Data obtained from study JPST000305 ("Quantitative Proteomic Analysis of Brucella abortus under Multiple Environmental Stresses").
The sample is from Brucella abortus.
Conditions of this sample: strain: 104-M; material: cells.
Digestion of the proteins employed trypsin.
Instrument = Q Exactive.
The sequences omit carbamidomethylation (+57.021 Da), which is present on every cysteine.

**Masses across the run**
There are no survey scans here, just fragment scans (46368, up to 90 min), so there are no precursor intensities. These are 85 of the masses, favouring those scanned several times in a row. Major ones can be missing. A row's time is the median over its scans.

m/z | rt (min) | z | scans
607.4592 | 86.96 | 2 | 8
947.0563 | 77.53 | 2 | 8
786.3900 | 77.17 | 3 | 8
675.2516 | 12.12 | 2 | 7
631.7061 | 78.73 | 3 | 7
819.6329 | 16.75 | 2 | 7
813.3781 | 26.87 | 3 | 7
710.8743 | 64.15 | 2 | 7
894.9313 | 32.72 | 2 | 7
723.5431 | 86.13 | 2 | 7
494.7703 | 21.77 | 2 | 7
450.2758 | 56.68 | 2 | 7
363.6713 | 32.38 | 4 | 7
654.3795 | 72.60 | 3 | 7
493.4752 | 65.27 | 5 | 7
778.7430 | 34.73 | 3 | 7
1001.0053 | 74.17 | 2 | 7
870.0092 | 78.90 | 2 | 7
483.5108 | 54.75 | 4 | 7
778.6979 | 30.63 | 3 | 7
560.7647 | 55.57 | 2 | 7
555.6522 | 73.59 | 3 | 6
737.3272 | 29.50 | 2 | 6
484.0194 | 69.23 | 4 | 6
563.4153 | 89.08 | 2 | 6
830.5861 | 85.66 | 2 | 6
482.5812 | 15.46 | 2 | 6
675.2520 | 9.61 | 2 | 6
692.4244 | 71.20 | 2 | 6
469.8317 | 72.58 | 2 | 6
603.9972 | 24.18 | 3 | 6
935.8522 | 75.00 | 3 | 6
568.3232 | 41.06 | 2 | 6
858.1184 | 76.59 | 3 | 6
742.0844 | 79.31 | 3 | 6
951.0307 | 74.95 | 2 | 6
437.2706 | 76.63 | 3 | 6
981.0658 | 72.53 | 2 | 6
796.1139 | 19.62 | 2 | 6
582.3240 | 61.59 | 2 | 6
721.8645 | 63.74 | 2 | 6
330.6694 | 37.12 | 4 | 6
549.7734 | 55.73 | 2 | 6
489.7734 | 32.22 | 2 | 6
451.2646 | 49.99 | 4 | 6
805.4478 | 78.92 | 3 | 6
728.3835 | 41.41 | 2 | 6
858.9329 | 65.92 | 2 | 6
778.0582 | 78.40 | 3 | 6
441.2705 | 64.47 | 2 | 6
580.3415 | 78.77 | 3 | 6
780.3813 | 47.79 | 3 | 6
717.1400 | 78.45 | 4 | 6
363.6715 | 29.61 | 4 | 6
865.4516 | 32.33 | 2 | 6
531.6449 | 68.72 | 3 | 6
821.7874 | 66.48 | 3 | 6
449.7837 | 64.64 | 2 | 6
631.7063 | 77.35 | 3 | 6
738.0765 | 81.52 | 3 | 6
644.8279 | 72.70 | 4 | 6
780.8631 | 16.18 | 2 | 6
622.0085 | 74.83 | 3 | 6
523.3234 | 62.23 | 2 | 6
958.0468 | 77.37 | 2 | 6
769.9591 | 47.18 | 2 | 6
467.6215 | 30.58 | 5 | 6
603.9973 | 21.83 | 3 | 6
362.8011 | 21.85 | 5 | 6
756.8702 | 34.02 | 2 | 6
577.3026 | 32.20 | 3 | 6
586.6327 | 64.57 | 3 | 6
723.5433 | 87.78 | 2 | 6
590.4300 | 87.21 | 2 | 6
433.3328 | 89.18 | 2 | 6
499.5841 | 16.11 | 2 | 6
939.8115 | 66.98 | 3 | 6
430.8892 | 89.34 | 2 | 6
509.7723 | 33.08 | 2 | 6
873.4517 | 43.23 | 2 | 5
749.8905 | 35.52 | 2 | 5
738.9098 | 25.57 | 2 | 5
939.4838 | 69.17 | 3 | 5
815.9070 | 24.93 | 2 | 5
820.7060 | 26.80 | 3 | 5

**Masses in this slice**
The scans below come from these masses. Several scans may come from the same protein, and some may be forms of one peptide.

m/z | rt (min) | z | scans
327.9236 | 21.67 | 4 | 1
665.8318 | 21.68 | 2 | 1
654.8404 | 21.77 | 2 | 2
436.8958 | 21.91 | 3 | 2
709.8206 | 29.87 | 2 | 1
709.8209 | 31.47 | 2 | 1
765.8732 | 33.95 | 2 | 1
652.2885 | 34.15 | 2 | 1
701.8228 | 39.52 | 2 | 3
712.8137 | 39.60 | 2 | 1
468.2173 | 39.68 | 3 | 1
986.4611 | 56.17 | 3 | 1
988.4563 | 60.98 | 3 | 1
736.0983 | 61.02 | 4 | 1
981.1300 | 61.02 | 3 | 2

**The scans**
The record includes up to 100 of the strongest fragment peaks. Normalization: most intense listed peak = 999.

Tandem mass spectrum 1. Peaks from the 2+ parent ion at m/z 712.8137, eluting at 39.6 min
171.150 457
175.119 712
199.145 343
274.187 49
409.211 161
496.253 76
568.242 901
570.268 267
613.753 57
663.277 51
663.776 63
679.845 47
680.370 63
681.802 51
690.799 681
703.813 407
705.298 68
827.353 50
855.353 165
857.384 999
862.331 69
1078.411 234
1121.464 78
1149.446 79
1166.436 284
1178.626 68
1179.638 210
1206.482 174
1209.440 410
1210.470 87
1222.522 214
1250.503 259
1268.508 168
Suggested sequence: VVMTDGTEYMTR and a sodium ion in place of a proton (+21.982 Da), position not fixed by the fragments
Conf.: 90%
Competing matches: none found
Peak identities: 857.384 is y7, 568.242 is b5, 175.119 is y1, 171.150 is a2, 703.813 is precursor-H2O²⁺, 199.145 is b2, 570.268 is y4, 1250.503 is b11, 1078.411 is y9-NH3, 855.353 is b8, 1149.446 is b10, 1121.464 is a10, 663.776 is y11²⁺ iso1, 663.277 is y11²⁺, 827.353 is a8

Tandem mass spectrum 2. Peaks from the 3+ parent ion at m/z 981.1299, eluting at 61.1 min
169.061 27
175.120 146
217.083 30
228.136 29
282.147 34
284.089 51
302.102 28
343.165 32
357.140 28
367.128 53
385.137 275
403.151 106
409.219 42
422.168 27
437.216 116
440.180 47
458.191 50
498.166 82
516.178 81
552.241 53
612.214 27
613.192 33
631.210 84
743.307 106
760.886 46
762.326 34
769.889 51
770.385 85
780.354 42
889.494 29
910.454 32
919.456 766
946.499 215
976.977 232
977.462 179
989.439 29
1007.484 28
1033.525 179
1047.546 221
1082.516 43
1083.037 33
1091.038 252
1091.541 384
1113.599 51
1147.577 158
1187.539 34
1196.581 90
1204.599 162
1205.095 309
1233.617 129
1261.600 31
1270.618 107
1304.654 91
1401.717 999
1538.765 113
Suggested sequence: EGDTMNLDIDPTTHPAWTGGSQTLLDR
Conf.: 99%
Competing matches: none found
Peak identities: 1401.717 is y13, 919.456 is y17²⁺, 1091.541 is y20²⁺ iso1, 1205.095 is y22²⁺ iso1, 385.137 is b4-H2O, 1091.038 is y20²⁺, 976.977 is y18²⁺, 1047.546 is y10, 946.499 is y9, 1033.525 is y19²⁺, 1204.599 is y22²⁺, 1147.577 is y21²⁺, 175.120 is y1, 1233.617 is y11, 437.216 is int. PTTH, 1538.765 is y14, 743.307 is b7-H2O, 403.151 is b4, 1304.654 is y12, 770.385 is y14²⁺ iso1, 631.210 is b6-NH3, 516.178 is b5-H2O, 769.889 is y14²⁺, 284.089 is b3-H2O, 760.886 is y14-H2O²⁺, 1082.516 is y20-NH3²⁺, 762.326 is b14-NH3²⁺, 910.454 is y17-H2O²⁺, 1261.600 is y23-NH3²⁺, 217.083 is int. DT, 228.136 is int. NL, 989.439 is b9, 302.102 is b3, 169.061 is b2-H2O

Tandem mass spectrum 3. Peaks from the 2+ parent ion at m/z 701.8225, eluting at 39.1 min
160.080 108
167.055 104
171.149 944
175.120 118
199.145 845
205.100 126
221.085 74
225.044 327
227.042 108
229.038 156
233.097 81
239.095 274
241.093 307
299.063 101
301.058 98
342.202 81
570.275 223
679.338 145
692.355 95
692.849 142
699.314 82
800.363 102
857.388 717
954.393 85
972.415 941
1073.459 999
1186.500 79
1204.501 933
Against scan 1, this peptide measures about 21.98 Da lighter. Shared peaks include scan 1's b2, y1, y4 and y7.
Suggested sequence: VVMTDGTEYMTR
Conf.: 99%
Competing matches: none found
Peak identities: 1073.459 is y9, 171.149 is a2, 972.415 is y8, 1204.501 is y10, 199.145 is b2, 857.388 is y7, 570.275 is y4, 205.100 is int. MT-CO, 175.120 is y1, 800.363 is y6, 954.393 is y8-H2O, 699.314 is y5, 233.097 is int. MT, 1186.500 is y10-H2O

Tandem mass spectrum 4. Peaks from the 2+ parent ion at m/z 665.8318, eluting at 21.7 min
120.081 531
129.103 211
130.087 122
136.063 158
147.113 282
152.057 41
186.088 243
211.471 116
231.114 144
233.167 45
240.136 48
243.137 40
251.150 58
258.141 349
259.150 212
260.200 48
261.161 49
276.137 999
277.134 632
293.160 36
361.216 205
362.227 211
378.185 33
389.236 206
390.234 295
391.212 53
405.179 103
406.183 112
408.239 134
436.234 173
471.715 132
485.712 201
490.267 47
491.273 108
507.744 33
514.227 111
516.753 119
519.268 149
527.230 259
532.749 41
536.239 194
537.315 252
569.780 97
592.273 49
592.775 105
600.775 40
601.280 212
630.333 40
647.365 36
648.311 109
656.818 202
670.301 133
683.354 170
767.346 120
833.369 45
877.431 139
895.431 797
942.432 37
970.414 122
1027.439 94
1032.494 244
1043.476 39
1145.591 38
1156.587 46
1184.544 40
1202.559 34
Suggested sequence: ANIHPDYHTIK with a sodium ion in place of a proton (+21.982 Da); the site is not settled
Conf.: 90%
Competing matches: none found
Peak identities: 895.431 is y7, 258.141 is b5-H2O²⁺, 147.113 is y1, 527.230 is b9-H2O²⁺, 1032.494 is y8, 186.088 is b2, 129.103 is y1-H2O, 656.818 is precursor-H2O²⁺, 485.712 is b8²⁺, 536.239 is b9²⁺, 436.234 is b4, 877.431 is y7-H2O, 408.239 is a4, 670.301 is b6, 130.087 is y1-NH3, 970.414 is b8, 516.753 is y8²⁺, 592.775 is b10²⁺, 260.200 is y2, 833.369 is b7, 1184.544 is b10, 1145.591 is y9, 507.744 is y8-H2O²⁺

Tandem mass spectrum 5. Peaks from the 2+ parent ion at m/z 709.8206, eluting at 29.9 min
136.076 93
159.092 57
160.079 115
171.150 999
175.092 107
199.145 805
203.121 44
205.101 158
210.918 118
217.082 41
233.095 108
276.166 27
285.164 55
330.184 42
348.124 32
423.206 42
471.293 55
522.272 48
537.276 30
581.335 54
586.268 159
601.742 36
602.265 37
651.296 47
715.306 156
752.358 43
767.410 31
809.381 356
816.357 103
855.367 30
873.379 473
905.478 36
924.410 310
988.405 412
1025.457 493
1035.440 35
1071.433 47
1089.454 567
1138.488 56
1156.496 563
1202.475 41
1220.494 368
Relative to scan 3, this peptide measures about 16.00 Da heavier. Recurring here: that scan's b2. Shifted by that mass: that scan's y4 to 586.268, y5 to 715.306, y6 to 816.357, y7 to 873.379, y8 to 988.405.
Suggested sequence: VVMTDGTEYM[+15.9949]TR
Conf.: 99%
Competing matches: none found
Peak identities: 171.150 is a2, 199.145 is b2, 1089.454 is y9, 1156.496 is y10-CH4SO, 1025.457 is y9-CH4SO, 873.379 is y7, 988.405 is y8, 1220.494 is y10, 809.381 is y7-CH4SO, 924.410 is y8-CH4SO, 586.268 is y4, 205.101 is int. MT-CO, 715.306 is y5, 233.095 is int. MT, 816.357 is y6, 136.076 is imm. Y, 752.358 is y6-CH4SO, 423.206 is y3, 330.184 is b3, 217.082 is int. TD, 1202.475 is y10-H2O, 601.742 is y10-H2O²⁺, 348.124 is int. MTD, 855.367 is y7-H2O, 276.166 is y2

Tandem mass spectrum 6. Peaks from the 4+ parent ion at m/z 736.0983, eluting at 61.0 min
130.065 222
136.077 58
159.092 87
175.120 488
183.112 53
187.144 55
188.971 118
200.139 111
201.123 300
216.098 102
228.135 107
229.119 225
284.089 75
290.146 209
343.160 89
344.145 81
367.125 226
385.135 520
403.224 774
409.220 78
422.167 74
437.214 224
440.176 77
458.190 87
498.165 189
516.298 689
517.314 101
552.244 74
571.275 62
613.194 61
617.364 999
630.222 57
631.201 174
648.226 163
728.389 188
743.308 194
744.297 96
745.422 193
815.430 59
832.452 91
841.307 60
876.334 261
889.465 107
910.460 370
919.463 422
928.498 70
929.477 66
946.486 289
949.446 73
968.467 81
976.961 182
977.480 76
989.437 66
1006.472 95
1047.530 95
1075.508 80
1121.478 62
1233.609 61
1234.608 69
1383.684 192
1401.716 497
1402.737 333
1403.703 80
The same neutral mass as scan 2, in a different charge state and at about the same time. The peaks in common include scan 2's b9, y1, y9, y10, y11, y13, y17²⁺ and y18²⁺.
Suggested sequence: EGDTMNLDIDPTTHPAWTGGSQTLLDR
Conf.: 99%
Competing matches: none found
Peak identities: 617.364 is y5, 403.224 is y3, 385.135 is b4-H2O, 1401.716 is y13, 175.120 is y1, 919.463 is y17²⁺, 910.460 is y17-H2O²⁺, 201.123 is int. LD-CO, 946.486 is y9, 876.334 is b8, 229.119 is int. LD, 437.214 is int. PTTH, 290.146 is y2, 743.308 is b7-H2O, 745.422 is y6, 1383.684 is y13-H2O, 728.389 is y6-NH3, 976.961 is y18²⁺, 631.201 is b6-NH3, 648.226 is b6, 200.139 is int. NL-CO, 228.135 is int. NL, 889.465 is y8, 216.098 is int. SQ, 744.297 is b7-NH3, 1047.530 is y10, 832.452 is y7, 343.160 is int. NLD, 159.092 is imm. W, 344.145 is int. DID, 968.467 is y18-NH3²⁺, 284.089 is b3-H2O, 928.498 is y9-H2O, 1234.608 is y11 iso1, 929.477 is y9-NH3, 989.437 is b9, 1233.609 is y11, 815.430 is y7-NH3, 630.222 is b6-H2O

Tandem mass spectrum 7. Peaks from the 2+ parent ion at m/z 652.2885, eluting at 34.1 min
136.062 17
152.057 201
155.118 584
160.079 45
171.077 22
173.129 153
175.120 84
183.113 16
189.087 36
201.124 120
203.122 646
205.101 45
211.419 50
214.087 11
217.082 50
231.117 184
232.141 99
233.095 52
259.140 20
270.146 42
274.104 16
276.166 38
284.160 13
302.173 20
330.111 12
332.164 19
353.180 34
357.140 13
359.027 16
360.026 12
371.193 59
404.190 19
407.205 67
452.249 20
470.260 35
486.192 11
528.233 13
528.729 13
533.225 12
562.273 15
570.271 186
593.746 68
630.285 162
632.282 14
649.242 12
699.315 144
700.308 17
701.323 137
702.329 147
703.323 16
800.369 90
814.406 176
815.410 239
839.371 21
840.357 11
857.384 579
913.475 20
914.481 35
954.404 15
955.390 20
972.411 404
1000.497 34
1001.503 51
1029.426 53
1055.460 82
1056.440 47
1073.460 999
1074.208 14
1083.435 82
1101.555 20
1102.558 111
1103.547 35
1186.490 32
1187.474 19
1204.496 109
Compared with scan 3, this peptide measures about 99.07 Da lighter. Recurring here: scan 3's y1, y4, y5, y6, y7, y8, y9 and y10.
Suggested sequence: VMTDGTEYMTR
Conf.: 99%
Competing matches: none found
Peak identities: 1073.460 is y9, 203.122 is a2, 857.384 is y7, 972.411 is y8, 570.271 is y4, 231.117 is b2, 699.315 is y5, 1204.496 is y10, 800.369 is y6, 175.120 is y1, 593.746 is y10-H2O²⁺, 407.205 is y3, 233.095 is int. MT, 217.082 is int. TD, 1056.440 is y9-NH3, 205.101 is int. MT-CO, 276.166 is y2, 189.087 is int. TD-CO, 1186.490 is y10-H2O, 839.371 is y7-H2O, 259.140 is y2-NH3, 955.390 is y8-NH3, 332.164 is b3, 1187.474 is y10-NH3, 274.104 is int. TDG, 954.404 is y8-H2O, 528.233 is y9-H2O²⁺, 840.357 is y7-NH3

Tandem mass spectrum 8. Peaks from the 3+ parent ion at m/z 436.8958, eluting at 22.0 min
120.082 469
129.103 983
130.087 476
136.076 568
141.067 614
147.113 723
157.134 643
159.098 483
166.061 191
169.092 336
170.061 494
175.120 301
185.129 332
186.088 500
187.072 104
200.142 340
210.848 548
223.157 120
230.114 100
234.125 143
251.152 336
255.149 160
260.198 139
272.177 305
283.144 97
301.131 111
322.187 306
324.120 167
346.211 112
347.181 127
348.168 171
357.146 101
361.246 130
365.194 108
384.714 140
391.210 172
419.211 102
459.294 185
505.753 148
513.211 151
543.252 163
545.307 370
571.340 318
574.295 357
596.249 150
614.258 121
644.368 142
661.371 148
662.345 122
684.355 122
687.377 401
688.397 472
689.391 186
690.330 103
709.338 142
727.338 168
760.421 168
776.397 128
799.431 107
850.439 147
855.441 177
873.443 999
Relative to scan 4, this peptide measures about 21.98 Da lighter. The peaks in common include that scan's b2, y1 and y2. Moved by the same mass, divided by the ion's charge: that scan's y7 to 873.443, y8²⁺ to 505.753.
Suggested sequence: ANIHPDYHTIK
Conf.: 99%
Competing matches: none found
Peak identities: 873.443 is y7, 129.103 is y1-H2O, 147.113 is y1, 136.076 is imm. Y, 186.088 is b2, 130.087 is y1-NH3, 322.187 is y5-H2O²⁺, 855.441 is y7-H2O, 727.338 is int. PDYHTI, 513.211 is int. HPDY, 661.371 is y5, 505.753 is y8²⁺, 260.198 is y2, 361.246 is y3, 776.397 is y6, 614.258 is int. PDYHT, 365.194 is int. NIH

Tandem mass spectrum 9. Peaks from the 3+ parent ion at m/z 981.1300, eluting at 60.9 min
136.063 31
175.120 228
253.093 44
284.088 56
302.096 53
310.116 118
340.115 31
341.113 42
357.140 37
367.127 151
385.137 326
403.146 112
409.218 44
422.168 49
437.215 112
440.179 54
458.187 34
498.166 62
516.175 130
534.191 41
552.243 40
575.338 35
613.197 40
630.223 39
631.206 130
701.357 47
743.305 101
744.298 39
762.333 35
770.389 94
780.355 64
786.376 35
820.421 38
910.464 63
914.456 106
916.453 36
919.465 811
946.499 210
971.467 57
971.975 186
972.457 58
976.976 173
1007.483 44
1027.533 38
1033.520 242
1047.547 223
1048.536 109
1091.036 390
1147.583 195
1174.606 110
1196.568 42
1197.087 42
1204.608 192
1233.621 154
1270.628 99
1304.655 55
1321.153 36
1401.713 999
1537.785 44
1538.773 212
The same precursor as scan 2 and at about the same time. The peaks in common include that scan's y13, y14, y17²⁺, y18²⁺, y19²⁺, y20²⁺, y21²⁺ and y22²⁺.
Suggested sequence: EGDTMNLDIDPTTHPAWTGGSQTLLDR
Conf.: 99%
Competing matches: none found
Peak identities: 1401.713 is y13, 919.465 is y17²⁺, 1091.036 is y20²⁺, 385.137 is b4-H2O, 1033.520 is y19²⁺, 175.120 is y1, 1047.547 is y10, 1538.773 is y14, 946.499 is y9, 1147.583 is y21²⁺, 1204.608 is y22²⁺, 976.976 is y18²⁺, 1233.621 is y11, 631.206 is b6-NH3, 516.175 is b5-H2O, 437.215 is int. PTTH, 403.146 is b4, 743.305 is b7-H2O, 910.464 is y17-H2O²⁺, 284.088 is b3-H2O, 1304.655 is y12, 302.096 is b3, 701.357 is y13²⁺, 534.191 is b5, 630.223 is b6-H2O, 744.298 is b7-NH3, 820.421 is y15²⁺, 762.333 is b14-NH3²⁺

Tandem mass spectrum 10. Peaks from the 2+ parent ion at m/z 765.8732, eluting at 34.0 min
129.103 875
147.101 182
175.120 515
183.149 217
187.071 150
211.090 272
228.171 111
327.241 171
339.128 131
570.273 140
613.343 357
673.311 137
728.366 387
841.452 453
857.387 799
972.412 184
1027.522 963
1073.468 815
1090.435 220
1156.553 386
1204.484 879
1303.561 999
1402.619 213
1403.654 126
Compared with scan 3, the neutral mass is about 128.10 Da heavier. Recurring here: that scan's y1, y4, y7, y8, y9 and y10. Shifted by that mass: that scan's b2 to 327.241 (b3 here).
Suggested sequence: KVVMTDGTEYMTR
Conf.: 99%
Competing matches: none found
Peak identities: 1303.561 is y11, 1204.484 is y10, 1073.468 is y9, 857.387 is y7, 175.120 is y1, 1402.619 is y12, 972.412 is y8, 327.241 is b3, 570.273 is y4, 228.171 is b2

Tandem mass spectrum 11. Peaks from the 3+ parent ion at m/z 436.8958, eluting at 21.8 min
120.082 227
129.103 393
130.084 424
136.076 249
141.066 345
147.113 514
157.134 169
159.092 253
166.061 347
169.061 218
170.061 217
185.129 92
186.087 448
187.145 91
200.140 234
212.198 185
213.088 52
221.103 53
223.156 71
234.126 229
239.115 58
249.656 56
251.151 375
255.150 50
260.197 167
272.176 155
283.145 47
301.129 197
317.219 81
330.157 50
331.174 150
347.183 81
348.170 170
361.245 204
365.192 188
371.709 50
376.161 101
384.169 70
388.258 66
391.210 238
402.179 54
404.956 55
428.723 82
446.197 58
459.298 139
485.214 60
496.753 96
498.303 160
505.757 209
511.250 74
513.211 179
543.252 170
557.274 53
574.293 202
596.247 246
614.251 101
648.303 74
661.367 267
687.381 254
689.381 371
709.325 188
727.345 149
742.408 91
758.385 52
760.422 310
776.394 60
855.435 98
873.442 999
The same precursor as scan 8 and at about the same time. Shared peaks include scan 8's b2, y1, y2, y3, y5, y6, y7 and y8²⁺.
Suggested sequence: ANIHPDYHTIK
Conf.: 99%
Competing matches: none found
Peak identities: 873.442 is y7, 147.113 is y1, 186.087 is b2, 129.103 is y1-H2O, 661.367 is y5, 136.076 is imm. Y, 169.061 is b2-NH3, 505.757 is y8²⁺, 361.245 is y3, 365.192 is int. NIH, 513.211 is int. HPDY, 260.197 is y2, 498.303 is y4, 727.345 is int. PDYHTI, 855.435 is y7-H2O, 496.753 is y8-H2O²⁺, 384.169 is int. YHT-H2O, 776.394 is y6, 249.656 is y4²⁺, 402.179 is int. YHT, 758.385 is y6-H2O

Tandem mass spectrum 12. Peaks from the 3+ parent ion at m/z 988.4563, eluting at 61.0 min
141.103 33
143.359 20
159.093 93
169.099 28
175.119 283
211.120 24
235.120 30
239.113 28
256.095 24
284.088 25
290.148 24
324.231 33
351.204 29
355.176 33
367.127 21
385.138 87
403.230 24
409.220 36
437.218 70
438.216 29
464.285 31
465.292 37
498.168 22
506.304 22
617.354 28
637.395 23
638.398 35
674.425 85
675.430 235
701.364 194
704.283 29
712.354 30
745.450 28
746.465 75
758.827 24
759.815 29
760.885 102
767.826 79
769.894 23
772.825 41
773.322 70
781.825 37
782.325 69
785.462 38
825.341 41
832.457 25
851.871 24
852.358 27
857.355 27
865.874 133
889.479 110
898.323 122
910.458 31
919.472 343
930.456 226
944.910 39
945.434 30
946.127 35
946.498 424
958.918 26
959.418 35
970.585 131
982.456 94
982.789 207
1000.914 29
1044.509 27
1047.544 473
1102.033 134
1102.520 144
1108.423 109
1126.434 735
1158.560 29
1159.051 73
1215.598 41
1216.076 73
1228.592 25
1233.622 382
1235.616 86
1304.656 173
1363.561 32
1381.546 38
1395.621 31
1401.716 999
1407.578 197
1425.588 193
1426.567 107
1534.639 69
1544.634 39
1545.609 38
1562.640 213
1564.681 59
Relative to scan 9, this peptide measures about 21.98 Da heavier. The peaks in common include scan 9's y1, y9, y10, y11, y12, y13, y13²⁺ and y17²⁺. Moved by the same mass, divided by the ion's charge: scan 9's y19²⁺ to 1044.509, y20²⁺ to 1102.033, y21²⁺ to 1158.560, y22²⁺ to 1215.598.
Suggested sequence: EGDTMNLDIDPTTHPAWTGGSQTLLDR plus a sodium ion in place of a proton (+21.982 Da), site not determined
Conf.: 90%
Competing matches: none found
Peak identities: 1401.716 is y13, 1126.434 is b10, 1047.544 is y10, 946.498 is y9, 1233.622 is y11, 919.472 is y17²⁺, 175.119 is y1, 1562.640 is b14, 982.789 is precursor-NH3³⁺, 1407.578 is b13-H2O, 701.364 is y13²⁺, 1425.588 is b13, 1304.656 is y12, 1102.033 is y20²⁺, 865.874 is b16²⁺, 889.479 is y8, 1108.423 is b10-H2O, 760.885 is y14-H2O²⁺, 982.456 is precursor-H2O³⁺, 159.093 is imm. W, 385.138 is b4-H2O, 437.218 is int. PTTH, 773.322 is b14-NH3²⁺, 782.325 is b14²⁺ iso1, 1215.598 is y22²⁺, 772.825 is b14-H2O²⁺, 1544.634 is b14-H2O, 1545.609 is b14-NH3, 781.825 is b14²⁺, 959.418 is b17²⁺ iso1, 141.103 is int. PA-CO, 355.176 is int. PAW, 910.458 is y17-H2O²⁺, 235.120 is int. HP, 1158.560 is y21²⁺, 1000.914 is b18-NH3²⁺, 239.113 is int. TH, 169.099 is int. PA, 617.354 is y5, 857.355 is b16-NH3²⁺, 1044.509 is y19²⁺, 958.918 is b17²⁺, 832.457 is y7, 284.088 is b3-H2O, 211.120 is int. TH-CO, 290.148 is y2, 403.230 is y3, 769.894 is y14²⁺

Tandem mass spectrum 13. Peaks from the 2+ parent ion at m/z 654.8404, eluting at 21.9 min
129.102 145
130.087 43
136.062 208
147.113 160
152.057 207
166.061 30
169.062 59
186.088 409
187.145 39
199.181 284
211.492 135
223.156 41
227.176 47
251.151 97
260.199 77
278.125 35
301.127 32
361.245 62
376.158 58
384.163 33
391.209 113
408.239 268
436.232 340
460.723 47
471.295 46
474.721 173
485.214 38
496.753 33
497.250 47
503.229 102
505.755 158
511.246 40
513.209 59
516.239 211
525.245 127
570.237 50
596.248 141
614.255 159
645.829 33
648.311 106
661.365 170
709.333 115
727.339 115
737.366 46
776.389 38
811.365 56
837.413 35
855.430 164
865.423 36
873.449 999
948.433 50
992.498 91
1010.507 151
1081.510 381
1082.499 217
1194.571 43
Same neutral mass as scan 8, at another charge and at about the same time. Recurring here: scan 8's b2, y1, y2, y3, y5, y6, y7 and y8²⁺.
Suggested sequence: ANIHPDYHTIK
Conf.: 99%
Competing matches: none found
Peak identities: 873.449 is y7, 186.088 is b2, 436.232 is b4, 408.239 is a4, 516.239 is b9-H2O²⁺, 474.721 is b8²⁺, 661.365 is y5, 855.430 is y7-H2O, 147.113 is y1, 614.255 is int. PDYHT, 505.755 is y8²⁺, 1010.507 is y8, 129.102 is y1-H2O, 525.245 is b9²⁺, 727.339 is int. PDYHTI, 648.311 is b6, 251.151 is int. IH, 992.498 is y8-H2O, 260.199 is y2, 361.245 is y3, 169.062 is b2-NH3, 513.209 is int. HPDY, 948.433 is b8, 130.087 is y1-NH3, 223.156 is int. IH-CO, 776.389 is y6, 496.753 is y8-H2O²⁺, 645.829 is precursor-H2O²⁺, 301.127 is int. YH

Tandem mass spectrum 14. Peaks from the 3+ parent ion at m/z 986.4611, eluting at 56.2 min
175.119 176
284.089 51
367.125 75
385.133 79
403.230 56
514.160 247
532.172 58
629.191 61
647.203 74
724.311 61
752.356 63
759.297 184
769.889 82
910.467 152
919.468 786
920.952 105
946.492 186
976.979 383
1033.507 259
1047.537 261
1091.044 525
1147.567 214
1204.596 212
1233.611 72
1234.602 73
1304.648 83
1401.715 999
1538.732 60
Against scan 9, this peptide measures about 15.99 Da heavier. The peaks in common include scan 9's y12, y13, y17²⁺, y18²⁺, y19²⁺, y20²⁺, y21²⁺ and y22²⁺.
Suggested sequence: EGDTM[+15.9949]NLDIDPTTHPAWTGGSQTLLDR
Conf.: 99%
Competing matches: none found
Peak identities: 1401.715 is y13, 919.468 is y17²⁺, 1091.044 is y20²⁺, 976.979 is y18²⁺, 1047.537 is y10, 1033.507 is y19²⁺, 1147.567 is y21²⁺, 1204.596 is y22²⁺, 946.492 is y9, 759.297 is b7-H2O, 175.119 is y1, 910.467 is y17-H2O²⁺, 1304.648 is y12, 769.889 is y14²⁺, 385.133 is b4-H2O, 647.203 is b6-NH3, 1233.611 is y11, 532.172 is b5-H2O, 403.230 is y3, 284.089 is b3-H2O

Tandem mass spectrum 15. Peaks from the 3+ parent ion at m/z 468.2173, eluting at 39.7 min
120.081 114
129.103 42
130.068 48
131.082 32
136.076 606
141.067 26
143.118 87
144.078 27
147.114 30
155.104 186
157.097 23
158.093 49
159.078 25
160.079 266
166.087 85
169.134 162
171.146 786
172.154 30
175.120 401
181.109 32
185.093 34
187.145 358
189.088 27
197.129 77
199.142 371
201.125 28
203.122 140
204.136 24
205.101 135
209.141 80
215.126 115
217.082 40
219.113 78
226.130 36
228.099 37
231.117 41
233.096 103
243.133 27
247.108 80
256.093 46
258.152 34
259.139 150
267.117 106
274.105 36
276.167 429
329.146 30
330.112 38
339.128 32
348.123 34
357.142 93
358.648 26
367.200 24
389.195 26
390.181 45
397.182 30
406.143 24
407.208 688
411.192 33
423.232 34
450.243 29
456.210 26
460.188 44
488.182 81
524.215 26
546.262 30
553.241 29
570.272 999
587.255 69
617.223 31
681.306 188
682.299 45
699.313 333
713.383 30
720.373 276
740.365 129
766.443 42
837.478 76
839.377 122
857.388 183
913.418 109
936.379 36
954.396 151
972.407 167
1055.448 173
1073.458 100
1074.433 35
The same neutral mass as scan 3, in a different charge state. Shared peaks include scan 3's b2, y1, y4, y5, y7, y8 and y9.
Suggested sequence: VVMTDGTEYMTR
Conf.: 99%
Competing matches: none found
Peak identities: 570.272 is y4, 407.208 is y3, 136.076 is imm. Y, 276.167 is y2, 175.120 is y1, 199.142 is b2, 699.313 is y5, 681.306 is y5-H2O, 857.388 is y7, 1055.448 is y9-H2O, 972.407 is y8, 954.396 is y8-H2O, 259.139 is y2-NH3, 203.122 is int. VM-CO, 205.101 is int. MT-CO, 839.377 is y7-H2O, 233.096 is int. MT, 1073.458 is y9, 158.093 is y1-NH3, 256.093 is int. TDG-H2O, 390.181 is y3-NH3, 231.117 is int. VM, 217.082 is int. TD, 330.112 is int. MTD-H2O, 274.105 is int. TDG, 348.123 is int. MTD, 131.082 is int. GT-CO, 546.262 is b5, 553.241 is y4-NH3, 189.088 is int. TD-CO, 141.067 is int. GT-H2O, 389.195 is y3-H2O, 159.078 is int. GT

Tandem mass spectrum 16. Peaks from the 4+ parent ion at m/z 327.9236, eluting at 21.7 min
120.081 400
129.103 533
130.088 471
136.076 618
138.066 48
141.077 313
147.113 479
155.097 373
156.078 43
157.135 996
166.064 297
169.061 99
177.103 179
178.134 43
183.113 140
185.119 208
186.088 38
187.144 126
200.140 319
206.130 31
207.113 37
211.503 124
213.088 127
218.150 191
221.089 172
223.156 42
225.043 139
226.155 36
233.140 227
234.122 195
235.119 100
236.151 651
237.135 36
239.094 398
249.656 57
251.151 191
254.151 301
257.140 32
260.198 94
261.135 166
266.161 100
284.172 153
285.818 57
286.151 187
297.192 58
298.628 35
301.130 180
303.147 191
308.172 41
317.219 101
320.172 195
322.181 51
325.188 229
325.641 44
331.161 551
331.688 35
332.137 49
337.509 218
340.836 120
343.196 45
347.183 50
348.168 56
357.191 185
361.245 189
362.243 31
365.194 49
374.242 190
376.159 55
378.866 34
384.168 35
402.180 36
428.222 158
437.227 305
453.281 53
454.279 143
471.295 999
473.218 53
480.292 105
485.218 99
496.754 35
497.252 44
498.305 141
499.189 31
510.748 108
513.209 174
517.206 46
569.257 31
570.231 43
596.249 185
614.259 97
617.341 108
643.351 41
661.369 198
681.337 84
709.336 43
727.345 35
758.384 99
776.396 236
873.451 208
The same neutral mass as scan 8, at another charge and at about the same time. The peaks in common include scan 8's b2, y1, y2, y3, y5, y6 and y7.
Suggested sequence: ANIHPDYHTIK
Conf.: 99%
Competing matches: none found
Peak identities: 136.076 is imm. Y, 129.103 is y1-H2O, 147.113 is y1, 130.088 is y1-NH3, 437.227 is y7²⁺, 776.396 is y6, 337.509 is y8³⁺, 873.451 is y7, 661.369 is y5, 361.245 is y3, 513.209 is int. HPDY, 428.222 is y7-H2O²⁺, 498.305 is y4, 480.292 is y4-H2O, 169.061 is b2-NH3, 758.384 is y6-H2O, 614.259 is int. PDYHT, 260.198 is y2, 249.656 is y4²⁺, 322.181 is y5-H2O²⁺, 365.194 is int. NIH, 517.206 is int. DYHT, 186.088 is b2, 402.180 is int. YHT, 727.345 is int. PDYHTI, 384.168 is int. YHT-H2O, 496.754 is y8-H2O²⁺

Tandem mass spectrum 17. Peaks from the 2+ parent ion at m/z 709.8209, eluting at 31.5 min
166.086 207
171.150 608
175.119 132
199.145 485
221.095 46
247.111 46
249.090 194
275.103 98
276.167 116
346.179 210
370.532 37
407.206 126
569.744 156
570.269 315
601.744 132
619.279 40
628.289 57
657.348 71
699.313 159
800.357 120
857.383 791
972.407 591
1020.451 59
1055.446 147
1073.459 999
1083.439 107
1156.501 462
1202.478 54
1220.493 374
The same precursor as scan 5, but 2 min later. A modification may sit on another residue here, which would move the fragments between the two sites. Shared peaks include that scan's b2, y2 and y10.
Suggested sequence: VVM[+15.9949]TDGTEYMTR
Conf.: 99%
Competing matches: none found
Peak identities: 1073.459 is y9, 857.383 is y7, 171.150 is a2, 972.407 is y8, 199.145 is b2, 1156.501 is y10-CH4SO, 1220.493 is y10, 570.269 is y4, 346.179 is b3, 249.090 is int. M[+15.9949]T, 699.313 is y5, 1055.446 is y9-H2O, 175.119 is y1, 601.744 is y10-H2O²⁺, 407.206 is y3, 800.357 is y6, 276.167 is y2, 1202.478 is y10-H2O, 221.095 is int. M[+15.9949]T-CO, 247.111 is int. VM[+15.9949], 619.279 is b6

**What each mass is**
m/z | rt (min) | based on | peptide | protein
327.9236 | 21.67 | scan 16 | ANIHPDYHTIK | rpmE
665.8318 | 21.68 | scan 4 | ANIHPDYHTIK plus a sodium ion in place of a proton (+21.982 Da), site not determined | rpmE
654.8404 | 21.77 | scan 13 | ANIHPDYHTIK | rpmE
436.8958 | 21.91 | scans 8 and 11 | ANIHPDYHTIK | rpmE
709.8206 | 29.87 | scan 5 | VVMTDGTEYM[+15.9949]TR | rpmE
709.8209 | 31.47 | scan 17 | VVM[+15.9949]TDGTEYMTR | rpmE
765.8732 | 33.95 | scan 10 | KVVMTDGTEYMTR | rpmE
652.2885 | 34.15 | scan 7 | VMTDGTEYMTR | rpmE
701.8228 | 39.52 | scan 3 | VVMTDGTEYMTR | rpmE
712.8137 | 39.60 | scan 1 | VVMTDGTEYMTR + a sodium ion in place of a proton (+21.982 Da) (site open) | rpmE
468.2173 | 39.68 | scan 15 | VVMTDGTEYMTR | rpmE
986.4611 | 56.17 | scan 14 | EGDTM[+15.9949]NLDIDPTTHPAWTGGSQTLLDR | rpmE
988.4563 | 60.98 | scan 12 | EGDTMNLDIDPTTHPAWTGGSQTLLDR plus a sodium ion in place of a proton (+21.982 Da), site not determined | rpmE
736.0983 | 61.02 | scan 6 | EGDTMNLDIDPTTHPAWTGGSQTLLDR | rpmE
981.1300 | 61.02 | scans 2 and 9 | EGDTMNLDIDPTTHPAWTGGSQTLLDR | rpmE

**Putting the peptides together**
- Scans 1, 2, 3, 4, 5, 6, 7, 8, 9, 10, 11, 12, 13, 14, 15, 16 and 17: 5 peptides of Large ribosomal subunit protein bL31 (rpmE, Q57BG4). These scans cover residues 3-25 and 31-57 of its 73 residues.